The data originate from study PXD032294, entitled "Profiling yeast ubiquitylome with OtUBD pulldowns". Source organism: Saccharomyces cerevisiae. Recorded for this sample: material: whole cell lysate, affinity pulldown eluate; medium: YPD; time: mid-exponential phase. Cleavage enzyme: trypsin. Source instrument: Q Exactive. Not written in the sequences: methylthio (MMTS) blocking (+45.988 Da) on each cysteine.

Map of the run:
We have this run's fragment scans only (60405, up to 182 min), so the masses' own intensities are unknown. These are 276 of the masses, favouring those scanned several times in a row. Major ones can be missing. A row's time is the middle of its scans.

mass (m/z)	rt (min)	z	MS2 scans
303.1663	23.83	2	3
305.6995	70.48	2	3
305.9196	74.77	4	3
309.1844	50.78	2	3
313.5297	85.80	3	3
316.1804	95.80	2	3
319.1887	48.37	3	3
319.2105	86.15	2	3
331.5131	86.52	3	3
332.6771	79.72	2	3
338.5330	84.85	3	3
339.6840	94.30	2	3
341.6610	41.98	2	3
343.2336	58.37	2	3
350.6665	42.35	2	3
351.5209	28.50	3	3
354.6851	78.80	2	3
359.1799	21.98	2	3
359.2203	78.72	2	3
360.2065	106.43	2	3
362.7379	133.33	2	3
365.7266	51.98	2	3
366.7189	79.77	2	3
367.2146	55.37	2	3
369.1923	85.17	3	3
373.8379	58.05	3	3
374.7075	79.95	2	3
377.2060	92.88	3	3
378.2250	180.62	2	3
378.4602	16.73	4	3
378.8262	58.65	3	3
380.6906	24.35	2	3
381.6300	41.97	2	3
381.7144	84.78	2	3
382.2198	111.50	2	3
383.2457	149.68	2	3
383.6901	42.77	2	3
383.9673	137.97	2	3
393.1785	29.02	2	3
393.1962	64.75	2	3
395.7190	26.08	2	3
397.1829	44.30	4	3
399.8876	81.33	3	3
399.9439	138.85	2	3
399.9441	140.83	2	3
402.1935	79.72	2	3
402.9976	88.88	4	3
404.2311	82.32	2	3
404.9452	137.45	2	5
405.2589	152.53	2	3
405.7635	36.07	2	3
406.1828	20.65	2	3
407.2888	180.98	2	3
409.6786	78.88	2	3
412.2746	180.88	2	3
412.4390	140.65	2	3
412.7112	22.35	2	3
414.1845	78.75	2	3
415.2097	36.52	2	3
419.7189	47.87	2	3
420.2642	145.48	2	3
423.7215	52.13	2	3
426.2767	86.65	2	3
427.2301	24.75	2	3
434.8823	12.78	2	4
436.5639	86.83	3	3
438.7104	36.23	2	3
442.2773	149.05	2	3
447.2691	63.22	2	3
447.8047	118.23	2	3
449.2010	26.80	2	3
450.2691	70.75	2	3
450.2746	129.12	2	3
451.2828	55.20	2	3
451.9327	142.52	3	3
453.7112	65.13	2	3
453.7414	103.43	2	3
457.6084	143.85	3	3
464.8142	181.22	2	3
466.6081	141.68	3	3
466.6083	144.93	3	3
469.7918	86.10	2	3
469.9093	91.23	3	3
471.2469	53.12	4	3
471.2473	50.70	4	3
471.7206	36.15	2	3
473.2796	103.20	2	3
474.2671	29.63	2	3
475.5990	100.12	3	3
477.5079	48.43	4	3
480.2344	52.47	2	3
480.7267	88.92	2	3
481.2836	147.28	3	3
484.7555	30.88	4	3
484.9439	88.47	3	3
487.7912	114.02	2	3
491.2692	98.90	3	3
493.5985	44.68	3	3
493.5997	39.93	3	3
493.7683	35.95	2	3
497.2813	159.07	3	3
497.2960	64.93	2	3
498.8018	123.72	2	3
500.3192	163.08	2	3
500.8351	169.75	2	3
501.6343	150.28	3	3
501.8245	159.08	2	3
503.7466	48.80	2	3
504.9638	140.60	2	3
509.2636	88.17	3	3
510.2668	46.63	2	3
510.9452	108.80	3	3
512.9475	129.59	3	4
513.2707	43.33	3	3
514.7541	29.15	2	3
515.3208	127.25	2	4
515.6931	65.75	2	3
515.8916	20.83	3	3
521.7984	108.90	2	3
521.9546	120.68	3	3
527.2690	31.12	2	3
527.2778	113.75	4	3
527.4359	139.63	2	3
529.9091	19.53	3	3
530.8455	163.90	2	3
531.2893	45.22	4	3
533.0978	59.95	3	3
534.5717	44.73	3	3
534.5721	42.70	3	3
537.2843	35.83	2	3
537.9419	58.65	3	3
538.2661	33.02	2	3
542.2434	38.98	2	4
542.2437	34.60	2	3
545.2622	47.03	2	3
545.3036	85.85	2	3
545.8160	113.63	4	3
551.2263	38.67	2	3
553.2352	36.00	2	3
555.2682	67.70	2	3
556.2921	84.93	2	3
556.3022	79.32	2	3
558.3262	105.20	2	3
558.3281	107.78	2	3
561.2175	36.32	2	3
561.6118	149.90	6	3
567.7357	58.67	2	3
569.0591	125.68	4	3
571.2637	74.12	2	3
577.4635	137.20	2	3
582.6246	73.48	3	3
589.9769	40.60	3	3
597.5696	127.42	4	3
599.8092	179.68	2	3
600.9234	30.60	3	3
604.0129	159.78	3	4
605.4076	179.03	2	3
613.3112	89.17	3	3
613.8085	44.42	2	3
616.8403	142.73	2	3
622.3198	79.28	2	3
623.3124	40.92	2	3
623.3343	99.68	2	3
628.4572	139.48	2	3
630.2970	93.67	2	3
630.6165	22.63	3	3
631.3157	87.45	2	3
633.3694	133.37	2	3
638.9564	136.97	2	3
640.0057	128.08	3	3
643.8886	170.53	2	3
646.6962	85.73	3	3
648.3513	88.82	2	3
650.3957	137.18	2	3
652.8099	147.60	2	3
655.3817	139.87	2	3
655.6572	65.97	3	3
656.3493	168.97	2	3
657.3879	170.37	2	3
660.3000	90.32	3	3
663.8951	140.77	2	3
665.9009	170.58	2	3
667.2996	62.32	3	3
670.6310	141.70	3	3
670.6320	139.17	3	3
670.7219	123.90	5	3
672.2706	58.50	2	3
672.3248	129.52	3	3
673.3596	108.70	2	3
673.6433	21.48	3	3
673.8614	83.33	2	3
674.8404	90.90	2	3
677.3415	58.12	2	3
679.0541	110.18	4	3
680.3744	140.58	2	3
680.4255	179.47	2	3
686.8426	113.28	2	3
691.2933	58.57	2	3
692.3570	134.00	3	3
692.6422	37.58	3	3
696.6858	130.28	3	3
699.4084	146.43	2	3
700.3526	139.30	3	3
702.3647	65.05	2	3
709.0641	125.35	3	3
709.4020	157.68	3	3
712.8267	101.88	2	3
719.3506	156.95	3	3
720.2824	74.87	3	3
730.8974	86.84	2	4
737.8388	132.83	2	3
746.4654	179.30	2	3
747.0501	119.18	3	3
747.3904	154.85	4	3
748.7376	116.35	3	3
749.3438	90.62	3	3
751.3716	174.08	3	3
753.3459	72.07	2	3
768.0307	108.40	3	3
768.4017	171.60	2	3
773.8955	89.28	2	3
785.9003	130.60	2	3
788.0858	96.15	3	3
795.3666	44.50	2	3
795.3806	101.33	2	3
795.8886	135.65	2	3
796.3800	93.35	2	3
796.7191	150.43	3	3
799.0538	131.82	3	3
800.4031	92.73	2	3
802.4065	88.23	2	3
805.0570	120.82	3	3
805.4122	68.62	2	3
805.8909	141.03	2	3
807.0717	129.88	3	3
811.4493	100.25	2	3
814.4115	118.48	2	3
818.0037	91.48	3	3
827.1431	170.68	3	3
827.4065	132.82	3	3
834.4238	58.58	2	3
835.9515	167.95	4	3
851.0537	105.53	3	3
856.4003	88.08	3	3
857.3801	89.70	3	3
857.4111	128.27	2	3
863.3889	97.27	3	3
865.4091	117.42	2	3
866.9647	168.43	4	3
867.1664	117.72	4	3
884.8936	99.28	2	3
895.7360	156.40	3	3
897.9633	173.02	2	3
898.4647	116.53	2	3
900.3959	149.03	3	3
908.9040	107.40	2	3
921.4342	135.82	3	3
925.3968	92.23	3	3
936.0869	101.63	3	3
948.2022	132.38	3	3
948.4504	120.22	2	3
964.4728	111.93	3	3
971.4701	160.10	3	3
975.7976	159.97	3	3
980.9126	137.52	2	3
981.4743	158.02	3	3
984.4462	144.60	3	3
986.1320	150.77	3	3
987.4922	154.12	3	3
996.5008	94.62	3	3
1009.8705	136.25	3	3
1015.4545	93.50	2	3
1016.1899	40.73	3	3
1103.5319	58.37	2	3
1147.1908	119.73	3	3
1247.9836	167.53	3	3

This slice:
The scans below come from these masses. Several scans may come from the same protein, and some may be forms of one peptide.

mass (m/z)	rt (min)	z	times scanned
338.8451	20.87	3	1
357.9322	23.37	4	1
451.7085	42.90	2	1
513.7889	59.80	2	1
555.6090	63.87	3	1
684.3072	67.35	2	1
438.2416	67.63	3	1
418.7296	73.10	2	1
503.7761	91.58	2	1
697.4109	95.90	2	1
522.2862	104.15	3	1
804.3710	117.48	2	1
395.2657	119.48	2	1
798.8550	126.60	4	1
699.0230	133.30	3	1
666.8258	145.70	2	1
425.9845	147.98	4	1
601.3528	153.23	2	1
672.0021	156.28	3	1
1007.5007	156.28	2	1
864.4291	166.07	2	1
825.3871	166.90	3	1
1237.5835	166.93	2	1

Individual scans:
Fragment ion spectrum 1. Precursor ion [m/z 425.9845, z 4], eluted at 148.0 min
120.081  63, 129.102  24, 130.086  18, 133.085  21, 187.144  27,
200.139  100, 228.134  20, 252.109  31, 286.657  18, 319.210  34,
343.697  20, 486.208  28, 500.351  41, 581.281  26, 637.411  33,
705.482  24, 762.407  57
Identified fragments: 120.08 F immonium, 129.10 y1-H2O, 130.09 y1-NH3, 252.11 b3, 486.21 b5, 581.28 b6-H2O, 762.41 y6
Ranking: {"GGHFSLLNIMNELKK": "low"}
From: Chromo domain-containing protein 1 (CHD1, P32657), if the peptide is right

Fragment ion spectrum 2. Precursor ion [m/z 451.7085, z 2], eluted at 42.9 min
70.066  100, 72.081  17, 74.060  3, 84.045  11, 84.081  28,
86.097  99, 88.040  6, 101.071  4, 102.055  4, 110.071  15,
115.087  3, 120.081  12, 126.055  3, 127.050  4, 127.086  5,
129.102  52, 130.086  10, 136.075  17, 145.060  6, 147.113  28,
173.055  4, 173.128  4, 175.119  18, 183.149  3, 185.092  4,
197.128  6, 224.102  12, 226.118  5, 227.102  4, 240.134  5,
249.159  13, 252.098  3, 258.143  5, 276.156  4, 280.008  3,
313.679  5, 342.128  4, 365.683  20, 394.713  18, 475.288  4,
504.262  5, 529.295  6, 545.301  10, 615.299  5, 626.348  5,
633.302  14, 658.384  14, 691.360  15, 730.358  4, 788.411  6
Identified fragments: 70.07 P immonium, 84.05 E-H2O immonium, 84.08 K-NH3 immonium, 86.10 L/I immonium, 88.04 a1, 102.06 E immonium, 129.10 y1-H2O, 130.09 y1-NH3, 145.06 a2, 147.11 y1, 173.06 b2, 227.10 int(PE), 252.10 b3-H2O, 258.14 y2-H2O, 276.16 y2, 342.13 int(PED), 365.68 y6++, 504.26 y4, 615.30 y5-H2O, 633.30 y5, 730.36 y6
Ranking: {"DGPEDLEK": "very high"}
From: Oligomycin resistance ATP-dependent permease YOR1 (YOR1, P53049)

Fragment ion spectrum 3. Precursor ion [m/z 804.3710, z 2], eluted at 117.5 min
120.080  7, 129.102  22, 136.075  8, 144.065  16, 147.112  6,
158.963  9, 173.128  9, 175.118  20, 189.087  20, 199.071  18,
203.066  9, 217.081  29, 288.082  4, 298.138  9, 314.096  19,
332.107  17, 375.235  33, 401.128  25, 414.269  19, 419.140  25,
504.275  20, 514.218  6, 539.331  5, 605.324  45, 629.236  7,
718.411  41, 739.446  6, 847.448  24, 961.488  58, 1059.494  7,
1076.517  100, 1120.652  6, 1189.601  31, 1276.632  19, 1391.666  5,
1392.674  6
Identified fragments: 175.12 y1, 189.09 a2, 199.07 b2-H2O, 203.07 int(DS), 217.08 b2, 314.10 b3-H2O, 332.11 b3, 375.24 y3, 401.13 b4-H2O, 419.14 b4, 504.28 y4, 514.22 b5-H2O, 605.32 y5, 629.24 b6-H2O, 718.41 y6, 847.45 y7, 961.49 y8, 1059.49 y9-NH3, 1076.52 y9, 1189.60 y10, 1276.63 y11, 1391.67 y12, 1392.67 y12 isotope
Ranking: {"DTDSLDNELTESLR": "very high"}
From: Oligomycin resistance ATP-dependent permease YOR1 (YOR1, P53049)

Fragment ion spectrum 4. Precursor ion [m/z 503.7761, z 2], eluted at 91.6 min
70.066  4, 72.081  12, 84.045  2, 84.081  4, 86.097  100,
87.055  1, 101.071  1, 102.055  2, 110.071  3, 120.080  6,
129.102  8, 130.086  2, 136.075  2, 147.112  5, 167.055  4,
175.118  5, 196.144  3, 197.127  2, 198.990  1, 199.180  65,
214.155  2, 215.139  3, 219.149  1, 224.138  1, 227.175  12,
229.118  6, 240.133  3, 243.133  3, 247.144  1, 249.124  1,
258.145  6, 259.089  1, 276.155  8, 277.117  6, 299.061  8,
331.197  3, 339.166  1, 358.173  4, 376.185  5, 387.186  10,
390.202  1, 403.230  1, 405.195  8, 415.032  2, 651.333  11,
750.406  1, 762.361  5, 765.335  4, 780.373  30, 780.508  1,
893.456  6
Identified fragments: 72.08 V immonium, 84.05 E-H2O immonium, 84.08 K-NH3 immonium, 86.10 L/I immonium, 102.06 E immonium, 120.08 F immonium, 129.10 y1-H2O, 130.09 y1-NH3, 147.11 y1, 199.18 a2, 215.14 int(IE-CO), 219.15 int(FV-CO), 227.18 b2, 229.12 int(VE), 243.13 int(IE), 247.14 int(FV), 249.12 int(EF-CO), 258.15 y2-H2O, 259.09 int(EE), 276.16 y2, 277.12 int(EF), 358.17 int(EFV-H2O), 376.19 int(EFV), 387.19 y3-H2O, 390.20 int(IEF), 405.20 y3, 651.33 y5, 762.36 y6-H2O, 780.37 y6, 893.46 y7
Ranking: {"LIEFVEEK": "very high"}
From: Oligomycin resistance ATP-dependent permease YOR1 (YOR1, P53049)

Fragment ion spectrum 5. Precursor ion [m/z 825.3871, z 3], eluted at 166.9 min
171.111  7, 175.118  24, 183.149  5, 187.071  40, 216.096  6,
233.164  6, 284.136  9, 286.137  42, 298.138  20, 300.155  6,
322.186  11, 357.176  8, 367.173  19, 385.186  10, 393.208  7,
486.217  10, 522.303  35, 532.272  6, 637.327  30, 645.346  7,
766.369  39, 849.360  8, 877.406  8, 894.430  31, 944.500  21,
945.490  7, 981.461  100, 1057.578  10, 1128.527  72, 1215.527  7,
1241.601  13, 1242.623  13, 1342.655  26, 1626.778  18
Identified fragments: 171.11 int(VA), 175.12 y1, 187.07 b2, 216.10 int(SQ), 284.14 int(PW), 286.14 b3, 300.16 int(EVA), 322.19 y2, 357.18 b4, 367.17 int(TPW-H2O), 385.19 int(TPW), 486.22 b5, 522.30 y4, 637.33 y5, 766.37 y6, 849.36 b8, 877.41 y7-NH3, 894.43 y7, 981.46 y8, 1128.53 y9, 1215.53 b11-H2O, 1241.60 y10, 1342.66 y11
Ranking: {"GEVAEFDTPWTLFSQEDSIFR": "very high"}
From: Oligomycin resistance ATP-dependent permease YOR1 (YOR1, P53049)

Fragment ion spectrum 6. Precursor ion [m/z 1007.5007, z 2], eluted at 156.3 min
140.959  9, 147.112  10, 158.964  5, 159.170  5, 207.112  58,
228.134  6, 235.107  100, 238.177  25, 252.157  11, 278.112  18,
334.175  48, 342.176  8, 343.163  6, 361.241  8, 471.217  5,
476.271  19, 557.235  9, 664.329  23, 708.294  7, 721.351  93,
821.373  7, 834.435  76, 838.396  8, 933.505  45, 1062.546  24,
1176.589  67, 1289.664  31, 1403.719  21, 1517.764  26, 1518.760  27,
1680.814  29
Identified fragments: 147.11 y1, 207.11 a2, 228.13 int(NL), 235.11 b2, 278.11 int(YN), 334.18 b3, 342.18 int(NNL), 361.24 y3, 471.22 int(NLNE), 476.27 y4, 664.33 y6, 708.29 b6-NH3, 721.35 y7, 821.37 b7-NH3, 834.44 y8, 838.40 b7, 933.51 y9, 1062.55 y10, 1176.59 y11, 1289.66 y12, 1403.72 y13, 1517.76 y14, 1518.76 y14 isotope, 1680.81 y15
Ranking: {"SFVYNNLNEVLGGMDTIK": "very high"}
From: Oligomycin resistance ATP-dependent permease YOR1 (YOR1, P53049)

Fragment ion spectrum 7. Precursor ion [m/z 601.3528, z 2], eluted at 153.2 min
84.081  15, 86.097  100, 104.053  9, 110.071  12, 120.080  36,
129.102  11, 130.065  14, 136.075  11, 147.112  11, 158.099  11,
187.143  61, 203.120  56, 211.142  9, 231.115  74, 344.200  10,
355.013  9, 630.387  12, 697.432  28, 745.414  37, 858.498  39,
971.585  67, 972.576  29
Identified fragments: 86.10 L/I immonium, 104.05 M immonium, 203.12 a2, 231.12 b2, 344.20 b3, 630.39 y5, 745.41 y6, 858.50 y7, 971.59 y8
Ranking: {"MVLLDQLLTR": "high"}
From: Chromo domain-containing protein 1 (CHD1, P32657)

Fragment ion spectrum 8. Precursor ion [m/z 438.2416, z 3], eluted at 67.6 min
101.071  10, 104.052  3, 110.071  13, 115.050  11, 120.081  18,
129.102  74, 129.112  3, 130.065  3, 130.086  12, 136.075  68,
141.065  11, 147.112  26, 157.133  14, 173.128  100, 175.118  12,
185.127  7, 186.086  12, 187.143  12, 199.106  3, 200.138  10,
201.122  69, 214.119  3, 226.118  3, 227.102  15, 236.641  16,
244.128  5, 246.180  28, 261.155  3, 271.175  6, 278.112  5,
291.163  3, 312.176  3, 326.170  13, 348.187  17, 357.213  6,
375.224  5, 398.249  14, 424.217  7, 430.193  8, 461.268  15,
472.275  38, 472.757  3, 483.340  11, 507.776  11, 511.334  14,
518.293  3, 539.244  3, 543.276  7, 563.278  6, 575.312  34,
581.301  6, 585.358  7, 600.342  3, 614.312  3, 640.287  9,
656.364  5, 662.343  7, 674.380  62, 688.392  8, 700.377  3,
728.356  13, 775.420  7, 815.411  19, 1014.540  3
Identified fragments: 115.05 b2, 129.10 y1-H2O, 130.09 y1-NH3, 147.11 y1, 186.09 b3, 236.64 y4++, 246.18 y2, 326.17 int(DLP), 357.21 y3-H2O, 375.22 y3, 430.19 int(AKDD), 472.28 y4, 507.78 y9++, 585.36 y5, 728.36 b8, 815.41 y7, 1014.54 y9
Ranking: {"GGAIAKDDLPEVK": "very high"}
From: Oligomycin resistance ATP-dependent permease YOR1 (YOR1, P53049)

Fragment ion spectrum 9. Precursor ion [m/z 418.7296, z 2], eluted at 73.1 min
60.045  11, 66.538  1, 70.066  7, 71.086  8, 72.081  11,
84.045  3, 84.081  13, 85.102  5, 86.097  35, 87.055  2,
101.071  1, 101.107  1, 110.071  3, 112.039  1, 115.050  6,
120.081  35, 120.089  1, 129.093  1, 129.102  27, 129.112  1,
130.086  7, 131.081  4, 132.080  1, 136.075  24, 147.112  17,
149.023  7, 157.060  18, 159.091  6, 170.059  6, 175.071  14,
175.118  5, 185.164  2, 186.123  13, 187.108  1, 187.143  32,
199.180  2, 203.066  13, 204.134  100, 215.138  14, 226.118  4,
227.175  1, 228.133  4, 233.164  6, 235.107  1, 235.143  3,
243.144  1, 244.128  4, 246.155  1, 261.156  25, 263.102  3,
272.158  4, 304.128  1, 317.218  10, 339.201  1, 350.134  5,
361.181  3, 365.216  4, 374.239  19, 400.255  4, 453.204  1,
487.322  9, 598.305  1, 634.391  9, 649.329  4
Identified fragments: 60.05 a1, 84.08 K-NH3 immonium, 86.10 L/I immonium, 87.06 N immonium, 101.11 K immonium, 120.08 F immonium, 129.10 y1-H2O, 130.09 y1-NH3, 147.11 y1, 175.07 a2, 203.07 b2, 243.14 y2-H2O, 244.13 y2-NH3, 261.16 y2, 350.13 b3, 374.24 y3, 487.32 y4, 634.39 y5
Ranking: {"SDFLINK": "very high"}
From: Oligomycin resistance ATP-dependent permease YOR1 (YOR1, P53049)

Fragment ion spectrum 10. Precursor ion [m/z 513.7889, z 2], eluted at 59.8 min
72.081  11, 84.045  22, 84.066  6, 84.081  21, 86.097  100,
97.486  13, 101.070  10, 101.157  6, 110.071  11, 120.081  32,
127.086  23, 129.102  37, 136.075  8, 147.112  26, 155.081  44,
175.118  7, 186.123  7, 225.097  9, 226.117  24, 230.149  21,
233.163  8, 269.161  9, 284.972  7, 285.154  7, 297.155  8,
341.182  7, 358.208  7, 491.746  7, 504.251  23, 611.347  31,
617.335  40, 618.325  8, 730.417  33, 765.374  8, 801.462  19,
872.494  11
Identified fragments: 86.10 L/I immonium, 127.09 a2, 155.08 b2, 175.12 y1, 226.12 b3, 269.16 a4, 297.16 b4, 504.25 y4, 617.34 y5, 730.42 y6, 801.46 y7, 872.49 y8
Ranking: {"GPAALINNTR": "very high"}
From: Chromo domain-containing protein 1 (CHD1, P32657)

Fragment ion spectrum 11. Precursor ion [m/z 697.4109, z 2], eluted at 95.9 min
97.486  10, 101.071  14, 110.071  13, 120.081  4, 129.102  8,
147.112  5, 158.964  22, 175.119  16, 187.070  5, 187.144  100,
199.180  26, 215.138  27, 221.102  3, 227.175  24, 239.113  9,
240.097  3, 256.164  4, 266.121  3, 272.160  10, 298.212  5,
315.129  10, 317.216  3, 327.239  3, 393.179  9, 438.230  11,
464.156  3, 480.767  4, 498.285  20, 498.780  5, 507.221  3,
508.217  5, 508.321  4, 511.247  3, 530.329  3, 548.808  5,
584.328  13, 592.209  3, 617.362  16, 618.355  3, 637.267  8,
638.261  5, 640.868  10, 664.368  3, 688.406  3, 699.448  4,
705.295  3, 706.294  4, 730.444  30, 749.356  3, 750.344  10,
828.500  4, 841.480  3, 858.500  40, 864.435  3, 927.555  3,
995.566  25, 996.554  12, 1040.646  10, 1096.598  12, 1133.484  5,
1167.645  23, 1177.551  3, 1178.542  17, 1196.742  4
Identified fragments: 101.07 Q immonium, 110.07 H immonium, 175.12 y1, 199.18 a2, 221.10 int(TH-H2O), 227.18 b2, 239.11 int(TH), 298.21 b3, 498.29 y8++, 530.33 y4, 548.81 y9++, 584.33 y10++, 617.36 y5, 640.87 y11++, 688.41 prec-H2O++, 730.44 y6, 841.48 y7-NH3, 858.50 y7, 995.57 y8, 1167.65 y10
Ranking: {"ILATHQLSLIER": "very high"}
From: Oligomycin resistance ATP-dependent permease YOR1 (YOR1, P53049)

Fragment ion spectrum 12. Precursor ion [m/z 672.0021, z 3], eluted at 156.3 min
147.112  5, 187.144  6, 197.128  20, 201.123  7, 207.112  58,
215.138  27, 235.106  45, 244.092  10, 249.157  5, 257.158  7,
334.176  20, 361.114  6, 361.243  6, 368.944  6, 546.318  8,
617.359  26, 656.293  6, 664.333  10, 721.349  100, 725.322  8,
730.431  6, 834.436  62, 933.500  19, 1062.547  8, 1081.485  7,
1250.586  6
The same neutral mass as scan 6, in a different charge state and at about the same time. The peaks in common include that scan's b3, y1, y3, y6, y7, y8, y9 and y10.
Identified fragments: 147.11 y1, 187.14 int(TI-CO), 197.13 int(TI-H2O), 207.11 a2, 215.14 int(TI), 235.11 b2, 244.09 int(NE), 334.18 b3, 361.11 int(GGMD), 361.24 y3, 664.33 y6, 721.35 y7, 725.32 b6, 834.44 y8, 933.50 y9, 1062.55 y10, 1081.49 b9
Ranking: {"SFVYNNLNEVLGGMDTIK": "very high"}
From: Oligomycin resistance ATP-dependent permease YOR1 (YOR1, P53049)

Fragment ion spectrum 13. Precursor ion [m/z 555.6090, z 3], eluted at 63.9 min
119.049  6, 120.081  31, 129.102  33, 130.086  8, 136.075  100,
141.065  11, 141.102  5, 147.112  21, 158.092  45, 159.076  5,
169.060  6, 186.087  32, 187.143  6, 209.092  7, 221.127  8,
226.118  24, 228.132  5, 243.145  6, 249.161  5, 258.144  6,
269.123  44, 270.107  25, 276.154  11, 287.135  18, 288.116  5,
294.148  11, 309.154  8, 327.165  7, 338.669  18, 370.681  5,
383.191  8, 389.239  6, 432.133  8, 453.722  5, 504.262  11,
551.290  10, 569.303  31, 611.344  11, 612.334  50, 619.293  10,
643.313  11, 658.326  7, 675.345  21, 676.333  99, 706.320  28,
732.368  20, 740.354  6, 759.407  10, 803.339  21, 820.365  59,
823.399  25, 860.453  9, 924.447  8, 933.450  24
Identified fragments: 129.10 y1-H2O, 130.09 y1-NH3, 136.08 Y immonium, 147.11 y1, 226.12 b2-NH3, 243.15 b2, 258.14 y2-H2O, 276.15 y2, 309.15 int(PQT-H2O), 327.17 int(PQT), 389.24 y3, 432.13 int(NSDD), 504.26 y4, 551.29 b5-H2O, 569.30 b5, 619.29 y5, 706.32 y6, 732.37 b6, 803.34 y7-NH3, 820.37 y7, 933.45 y8
Ranking: {"NKPQTYLNSDDIEK": "very high"}
From: Oligomycin resistance ATP-dependent permease YOR1 (YOR1, P53049)

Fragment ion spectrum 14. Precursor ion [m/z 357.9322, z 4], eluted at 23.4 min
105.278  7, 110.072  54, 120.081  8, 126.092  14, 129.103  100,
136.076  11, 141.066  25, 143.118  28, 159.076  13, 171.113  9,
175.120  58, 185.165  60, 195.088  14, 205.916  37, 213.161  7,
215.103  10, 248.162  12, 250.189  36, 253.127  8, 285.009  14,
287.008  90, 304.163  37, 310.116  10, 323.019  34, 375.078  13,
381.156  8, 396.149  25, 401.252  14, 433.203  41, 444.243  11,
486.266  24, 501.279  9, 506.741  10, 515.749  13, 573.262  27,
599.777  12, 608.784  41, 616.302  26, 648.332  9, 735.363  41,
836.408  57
Identified fragments: 110.07 H immonium, 143.12 int(VA-CO), 171.11 int(VA), 175.12 y1, 185.17 a2, 195.09 int(GH), 213.16 b2, 304.16 y2, 310.12 int(DGH), 433.20 y3, 506.74 y9-H2O++, 515.75 y9++, 573.26 y10++, 599.78 y11-H2O++, 608.78 y11++, 648.33 y5, 735.36 y6, 836.41 y7
Ranking: {"IVADGHTSSKEER": "very high"}
From: Oligomycin resistance ATP-dependent permease YOR1 (YOR1, P53049)

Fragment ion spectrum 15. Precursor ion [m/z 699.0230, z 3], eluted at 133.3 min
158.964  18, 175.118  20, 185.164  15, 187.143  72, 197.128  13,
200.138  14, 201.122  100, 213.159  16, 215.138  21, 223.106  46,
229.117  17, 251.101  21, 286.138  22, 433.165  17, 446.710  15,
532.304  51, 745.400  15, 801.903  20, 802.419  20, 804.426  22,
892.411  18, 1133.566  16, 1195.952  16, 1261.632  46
Identified fragments: nothing assigned
Ranking: no reliable match

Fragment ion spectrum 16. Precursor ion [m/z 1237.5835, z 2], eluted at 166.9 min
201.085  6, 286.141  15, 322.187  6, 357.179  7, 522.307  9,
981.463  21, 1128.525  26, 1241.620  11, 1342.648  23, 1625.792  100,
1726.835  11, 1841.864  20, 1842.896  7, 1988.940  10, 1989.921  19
The same neutral mass as scan 5, in a different charge state and at about the same time. Recurring here: scan 5's b3, b4, y2, y4, y8, y9, y10 and y11.
Identified fragments: 201.09 int(AE), 286.14 b3, 322.19 y2, 357.18 b4, 522.31 y4, 981.46 y8, 1128.53 y9, 1241.62 y10, 1342.65 y11, 1625.79 y13, 1726.84 y14, 1841.86 y15, 1988.94 y16
Ranking: {"GEVAEFDTPWTLFSQEDSIFR": "very high"}
From: Oligomycin resistance ATP-dependent permease YOR1 (YOR1, P53049)

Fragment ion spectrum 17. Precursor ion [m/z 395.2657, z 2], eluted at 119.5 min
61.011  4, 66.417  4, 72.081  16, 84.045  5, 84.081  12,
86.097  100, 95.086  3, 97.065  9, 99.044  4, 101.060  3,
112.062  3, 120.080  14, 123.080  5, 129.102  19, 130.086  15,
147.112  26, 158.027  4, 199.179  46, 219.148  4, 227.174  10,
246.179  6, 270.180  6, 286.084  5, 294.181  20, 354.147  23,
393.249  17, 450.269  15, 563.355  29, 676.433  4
Identified fragments: 72.08 V immonium, 84.08 K-NH3 immonium, 86.10 L/I immonium, 120.08 F immonium, 129.10 y1-H2O, 130.09 y1-NH3, 147.11 y1, 199.18 a2, 227.17 b2, 270.18 int(IGV), 294.18 y2, 393.25 y3, 450.27 y4, 563.36 y5, 676.43 y6
Ranking: {"LLIGVFK": "very high"}
From: Chromo domain-containing protein 1 (CHD1, P32657)

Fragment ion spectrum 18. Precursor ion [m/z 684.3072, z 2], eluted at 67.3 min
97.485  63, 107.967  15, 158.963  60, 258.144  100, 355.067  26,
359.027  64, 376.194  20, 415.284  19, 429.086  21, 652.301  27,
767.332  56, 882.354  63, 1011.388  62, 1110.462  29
Identified fragments: 258.14 b3, 376.19 y3, 652.30 y5, 767.33 y6, 882.35 y7, 1011.39 y8, 1110.46 y9
Ranking: {"SGIVEN[Deamidated]DFENRS": "very high"}
From: Oligomycin resistance ATP-dependent permease YOR1 (YOR1, P53049)

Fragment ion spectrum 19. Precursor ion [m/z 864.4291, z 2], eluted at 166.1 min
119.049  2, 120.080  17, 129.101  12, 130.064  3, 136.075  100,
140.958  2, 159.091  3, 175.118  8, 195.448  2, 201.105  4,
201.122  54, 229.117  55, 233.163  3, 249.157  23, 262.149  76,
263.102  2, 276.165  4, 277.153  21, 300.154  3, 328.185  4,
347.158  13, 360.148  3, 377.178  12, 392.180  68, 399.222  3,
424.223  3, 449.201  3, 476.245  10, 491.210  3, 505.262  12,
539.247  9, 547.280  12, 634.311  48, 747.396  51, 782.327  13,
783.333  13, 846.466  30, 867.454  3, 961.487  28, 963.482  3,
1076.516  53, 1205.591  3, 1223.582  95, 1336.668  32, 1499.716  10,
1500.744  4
Identified fragments: 120.08 F immonium, 136.08 Y immonium, 175.12 y1, 201.12 a2, 229.12 b2, 249.16 int(IY-CO), 262.15 y2, 263.10 int(FD), 277.15 int(IY), 328.19 int(DVL), 360.15 y3-NH3, 377.18 y3, 392.18 b3, 424.22 int(YLF), 476.25 y4, 491.21 int(LFDD), 505.26 b4, 539.25 int(YLFD), 547.28 y5, 634.31 y6, 747.40 y7, 846.47 y8, 961.49 y9, 1076.52 y10, 1223.58 y11, 1336.67 y12, 1499.72 y13
Ranking: {"DIYLFDDVLSAVDSR": "very high"}
From: Oligomycin resistance ATP-dependent permease YOR1 (YOR1, P53049)

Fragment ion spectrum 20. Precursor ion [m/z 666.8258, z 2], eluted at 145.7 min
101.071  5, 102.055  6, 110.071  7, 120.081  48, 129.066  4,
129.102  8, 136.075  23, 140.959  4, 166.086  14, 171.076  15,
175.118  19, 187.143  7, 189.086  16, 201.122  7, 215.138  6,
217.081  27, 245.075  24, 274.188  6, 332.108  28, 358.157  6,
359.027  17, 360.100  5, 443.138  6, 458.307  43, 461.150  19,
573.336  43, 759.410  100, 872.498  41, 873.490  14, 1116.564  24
Identified fragments: 102.06 E immonium, 175.12 y1, 189.09 a2, 217.08 b2, 245.08 int(DE), 274.19 y2, 332.11 b3, 358.16 int(DEL), 360.10 int(DDE), 443.14 b4-H2O, 458.31 y4, 461.15 b4, 573.34 y5, 759.41 y6, 872.50 y7, 1116.56 y9
Ranking: {"TDDELWDALVR": "very high"}
From: Oligomycin resistance ATP-dependent permease YOR1 (YOR1, P53049)

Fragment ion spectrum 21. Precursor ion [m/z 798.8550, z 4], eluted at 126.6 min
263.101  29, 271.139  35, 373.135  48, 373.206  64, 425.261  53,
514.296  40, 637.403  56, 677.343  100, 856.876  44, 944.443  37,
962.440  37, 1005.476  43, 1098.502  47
Identified fragments: 263.10 int(DF), 373.14 int(DQE), 425.26 y3, 677.34 y5, 856.88 y13++, 944.44 b8-H2O, 962.44 b8
Ranking: {"FTIDQEIDFENQDEEQEEYIHDLHR": "low"}
From: Chromo domain-containing protein 1 (CHD1, P32657), if the peptide is right

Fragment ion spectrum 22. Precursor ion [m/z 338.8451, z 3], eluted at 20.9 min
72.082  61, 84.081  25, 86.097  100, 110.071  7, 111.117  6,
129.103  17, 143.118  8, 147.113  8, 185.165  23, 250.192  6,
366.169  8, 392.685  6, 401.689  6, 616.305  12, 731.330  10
Identified fragments: 72.08 V immonium, 84.08 K-NH3 immonium, 86.10 L/I immonium, 110.07 H immonium, 129.10 y1-H2O, 147.11 y1, 185.17 a2, 366.17 y7++, 392.69 y8-H2O++, 401.69 y8++, 616.31 y6, 731.33 y7
Ranking: {"IVADGHTSSK": "high"}
From: Oligomycin resistance ATP-dependent permease YOR1 (YOR1, P53049)

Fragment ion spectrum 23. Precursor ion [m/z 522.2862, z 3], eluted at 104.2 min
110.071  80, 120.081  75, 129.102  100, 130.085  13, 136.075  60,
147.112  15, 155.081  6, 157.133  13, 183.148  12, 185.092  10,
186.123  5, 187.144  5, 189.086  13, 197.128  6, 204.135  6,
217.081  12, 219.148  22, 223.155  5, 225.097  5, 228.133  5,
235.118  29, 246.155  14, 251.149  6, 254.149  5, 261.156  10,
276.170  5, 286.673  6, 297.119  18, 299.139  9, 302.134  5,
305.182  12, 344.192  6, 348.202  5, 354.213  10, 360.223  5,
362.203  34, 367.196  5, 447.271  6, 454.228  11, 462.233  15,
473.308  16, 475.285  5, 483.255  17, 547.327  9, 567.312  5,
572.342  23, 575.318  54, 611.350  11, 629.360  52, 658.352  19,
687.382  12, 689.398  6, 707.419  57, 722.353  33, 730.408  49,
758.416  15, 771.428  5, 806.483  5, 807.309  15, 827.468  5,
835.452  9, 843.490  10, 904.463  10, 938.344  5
Identified fragments: 120.08 F immonium, 129.10 y1-H2O, 130.09 y1-NH3, 147.11 y1, 186.12 b2, 204.14 y2, 286.67 y6++, 305.18 y3, 344.19 y4-H2O, 362.20 y4, 462.23 b4, 475.29 y5, 547.33 a5, 572.34 y6, 575.32 b5, 611.35 y7-H2O, 629.36 y7, 658.35 b6-CH4SO, 722.35 b6, 730.41 y8, 843.49 y9
Ranking: {"KGEFIM[Oxidation]ITGPIGTGK": "very high"}
From: Oligomycin resistance ATP-dependent permease YOR1 (YOR1, P53049)

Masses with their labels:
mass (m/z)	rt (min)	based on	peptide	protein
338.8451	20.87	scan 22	IVADGHTSSK	YOR1
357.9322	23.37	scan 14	IVADGHTSSKEER	YOR1
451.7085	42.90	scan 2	DGPEDLEK	YOR1
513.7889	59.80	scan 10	GPAALINNTR	CHD1
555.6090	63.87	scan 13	NKPQTYLNSDDIEK	YOR1
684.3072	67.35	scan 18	SGIVEN[Deamidated]DFENRS	YOR1
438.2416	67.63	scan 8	GGAIAKDDLPEVK	YOR1
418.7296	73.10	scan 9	SDFLINK	YOR1
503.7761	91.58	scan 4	LIEFVEEK	YOR1
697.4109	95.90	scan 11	ILATHQLSLIER	YOR1
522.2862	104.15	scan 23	KGEFIM[Oxidation]ITGPIGTGK	YOR1
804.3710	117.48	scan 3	DTDSLDNELTESLR	YOR1
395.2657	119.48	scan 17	LLIGVFK	CHD1
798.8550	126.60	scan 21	FTIDQEIDFENQDEEQEEYIHDLHR (uncertain)	CHD1, if the peptide is right
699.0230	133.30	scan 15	no label	-
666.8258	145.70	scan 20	TDDELWDALVR	YOR1
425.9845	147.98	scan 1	GGHFSLLNIMNELKK (uncertain)	CHD1, if the peptide is right
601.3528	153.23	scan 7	MVLLDQLLTR	CHD1
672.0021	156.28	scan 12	SFVYNNLNEVLGGMDTIK	YOR1
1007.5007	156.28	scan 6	SFVYNNLNEVLGGMDTIK	YOR1
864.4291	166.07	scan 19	DIYLFDDVLSAVDSR	YOR1
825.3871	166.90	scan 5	GEVAEFDTPWTLFSQEDSIFR	YOR1
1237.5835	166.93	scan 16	GEVAEFDTPWTLFSQEDSIFR	YOR1

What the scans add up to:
- Scans 2, 3, 4, 5, 6, 8, 9, 11, 12, 13, 14, 16, 18, 19, 20, 22 and 23: 15 peptides of Oligomycin resistance ATP-dependent permease YOR1 (YOR1, P53049). These scans cover residues 61-74, 231-238, 591-598, 613-627, 729-743, 763-774, 859-871, 998-1011, 1068-1085, 1097-1103, 1315-1338, 1440-1460 and 1466-1477 of its 1477 residues.
- Scans 7, 10 and 17: 3 peptides of Chromo domain-containing protein 1 (CHD1, P32657). These scans cover residues 697-706, 1183-1189 and 1325-1334 of its 1468 residues. Scans 1 and 21 may belong here too.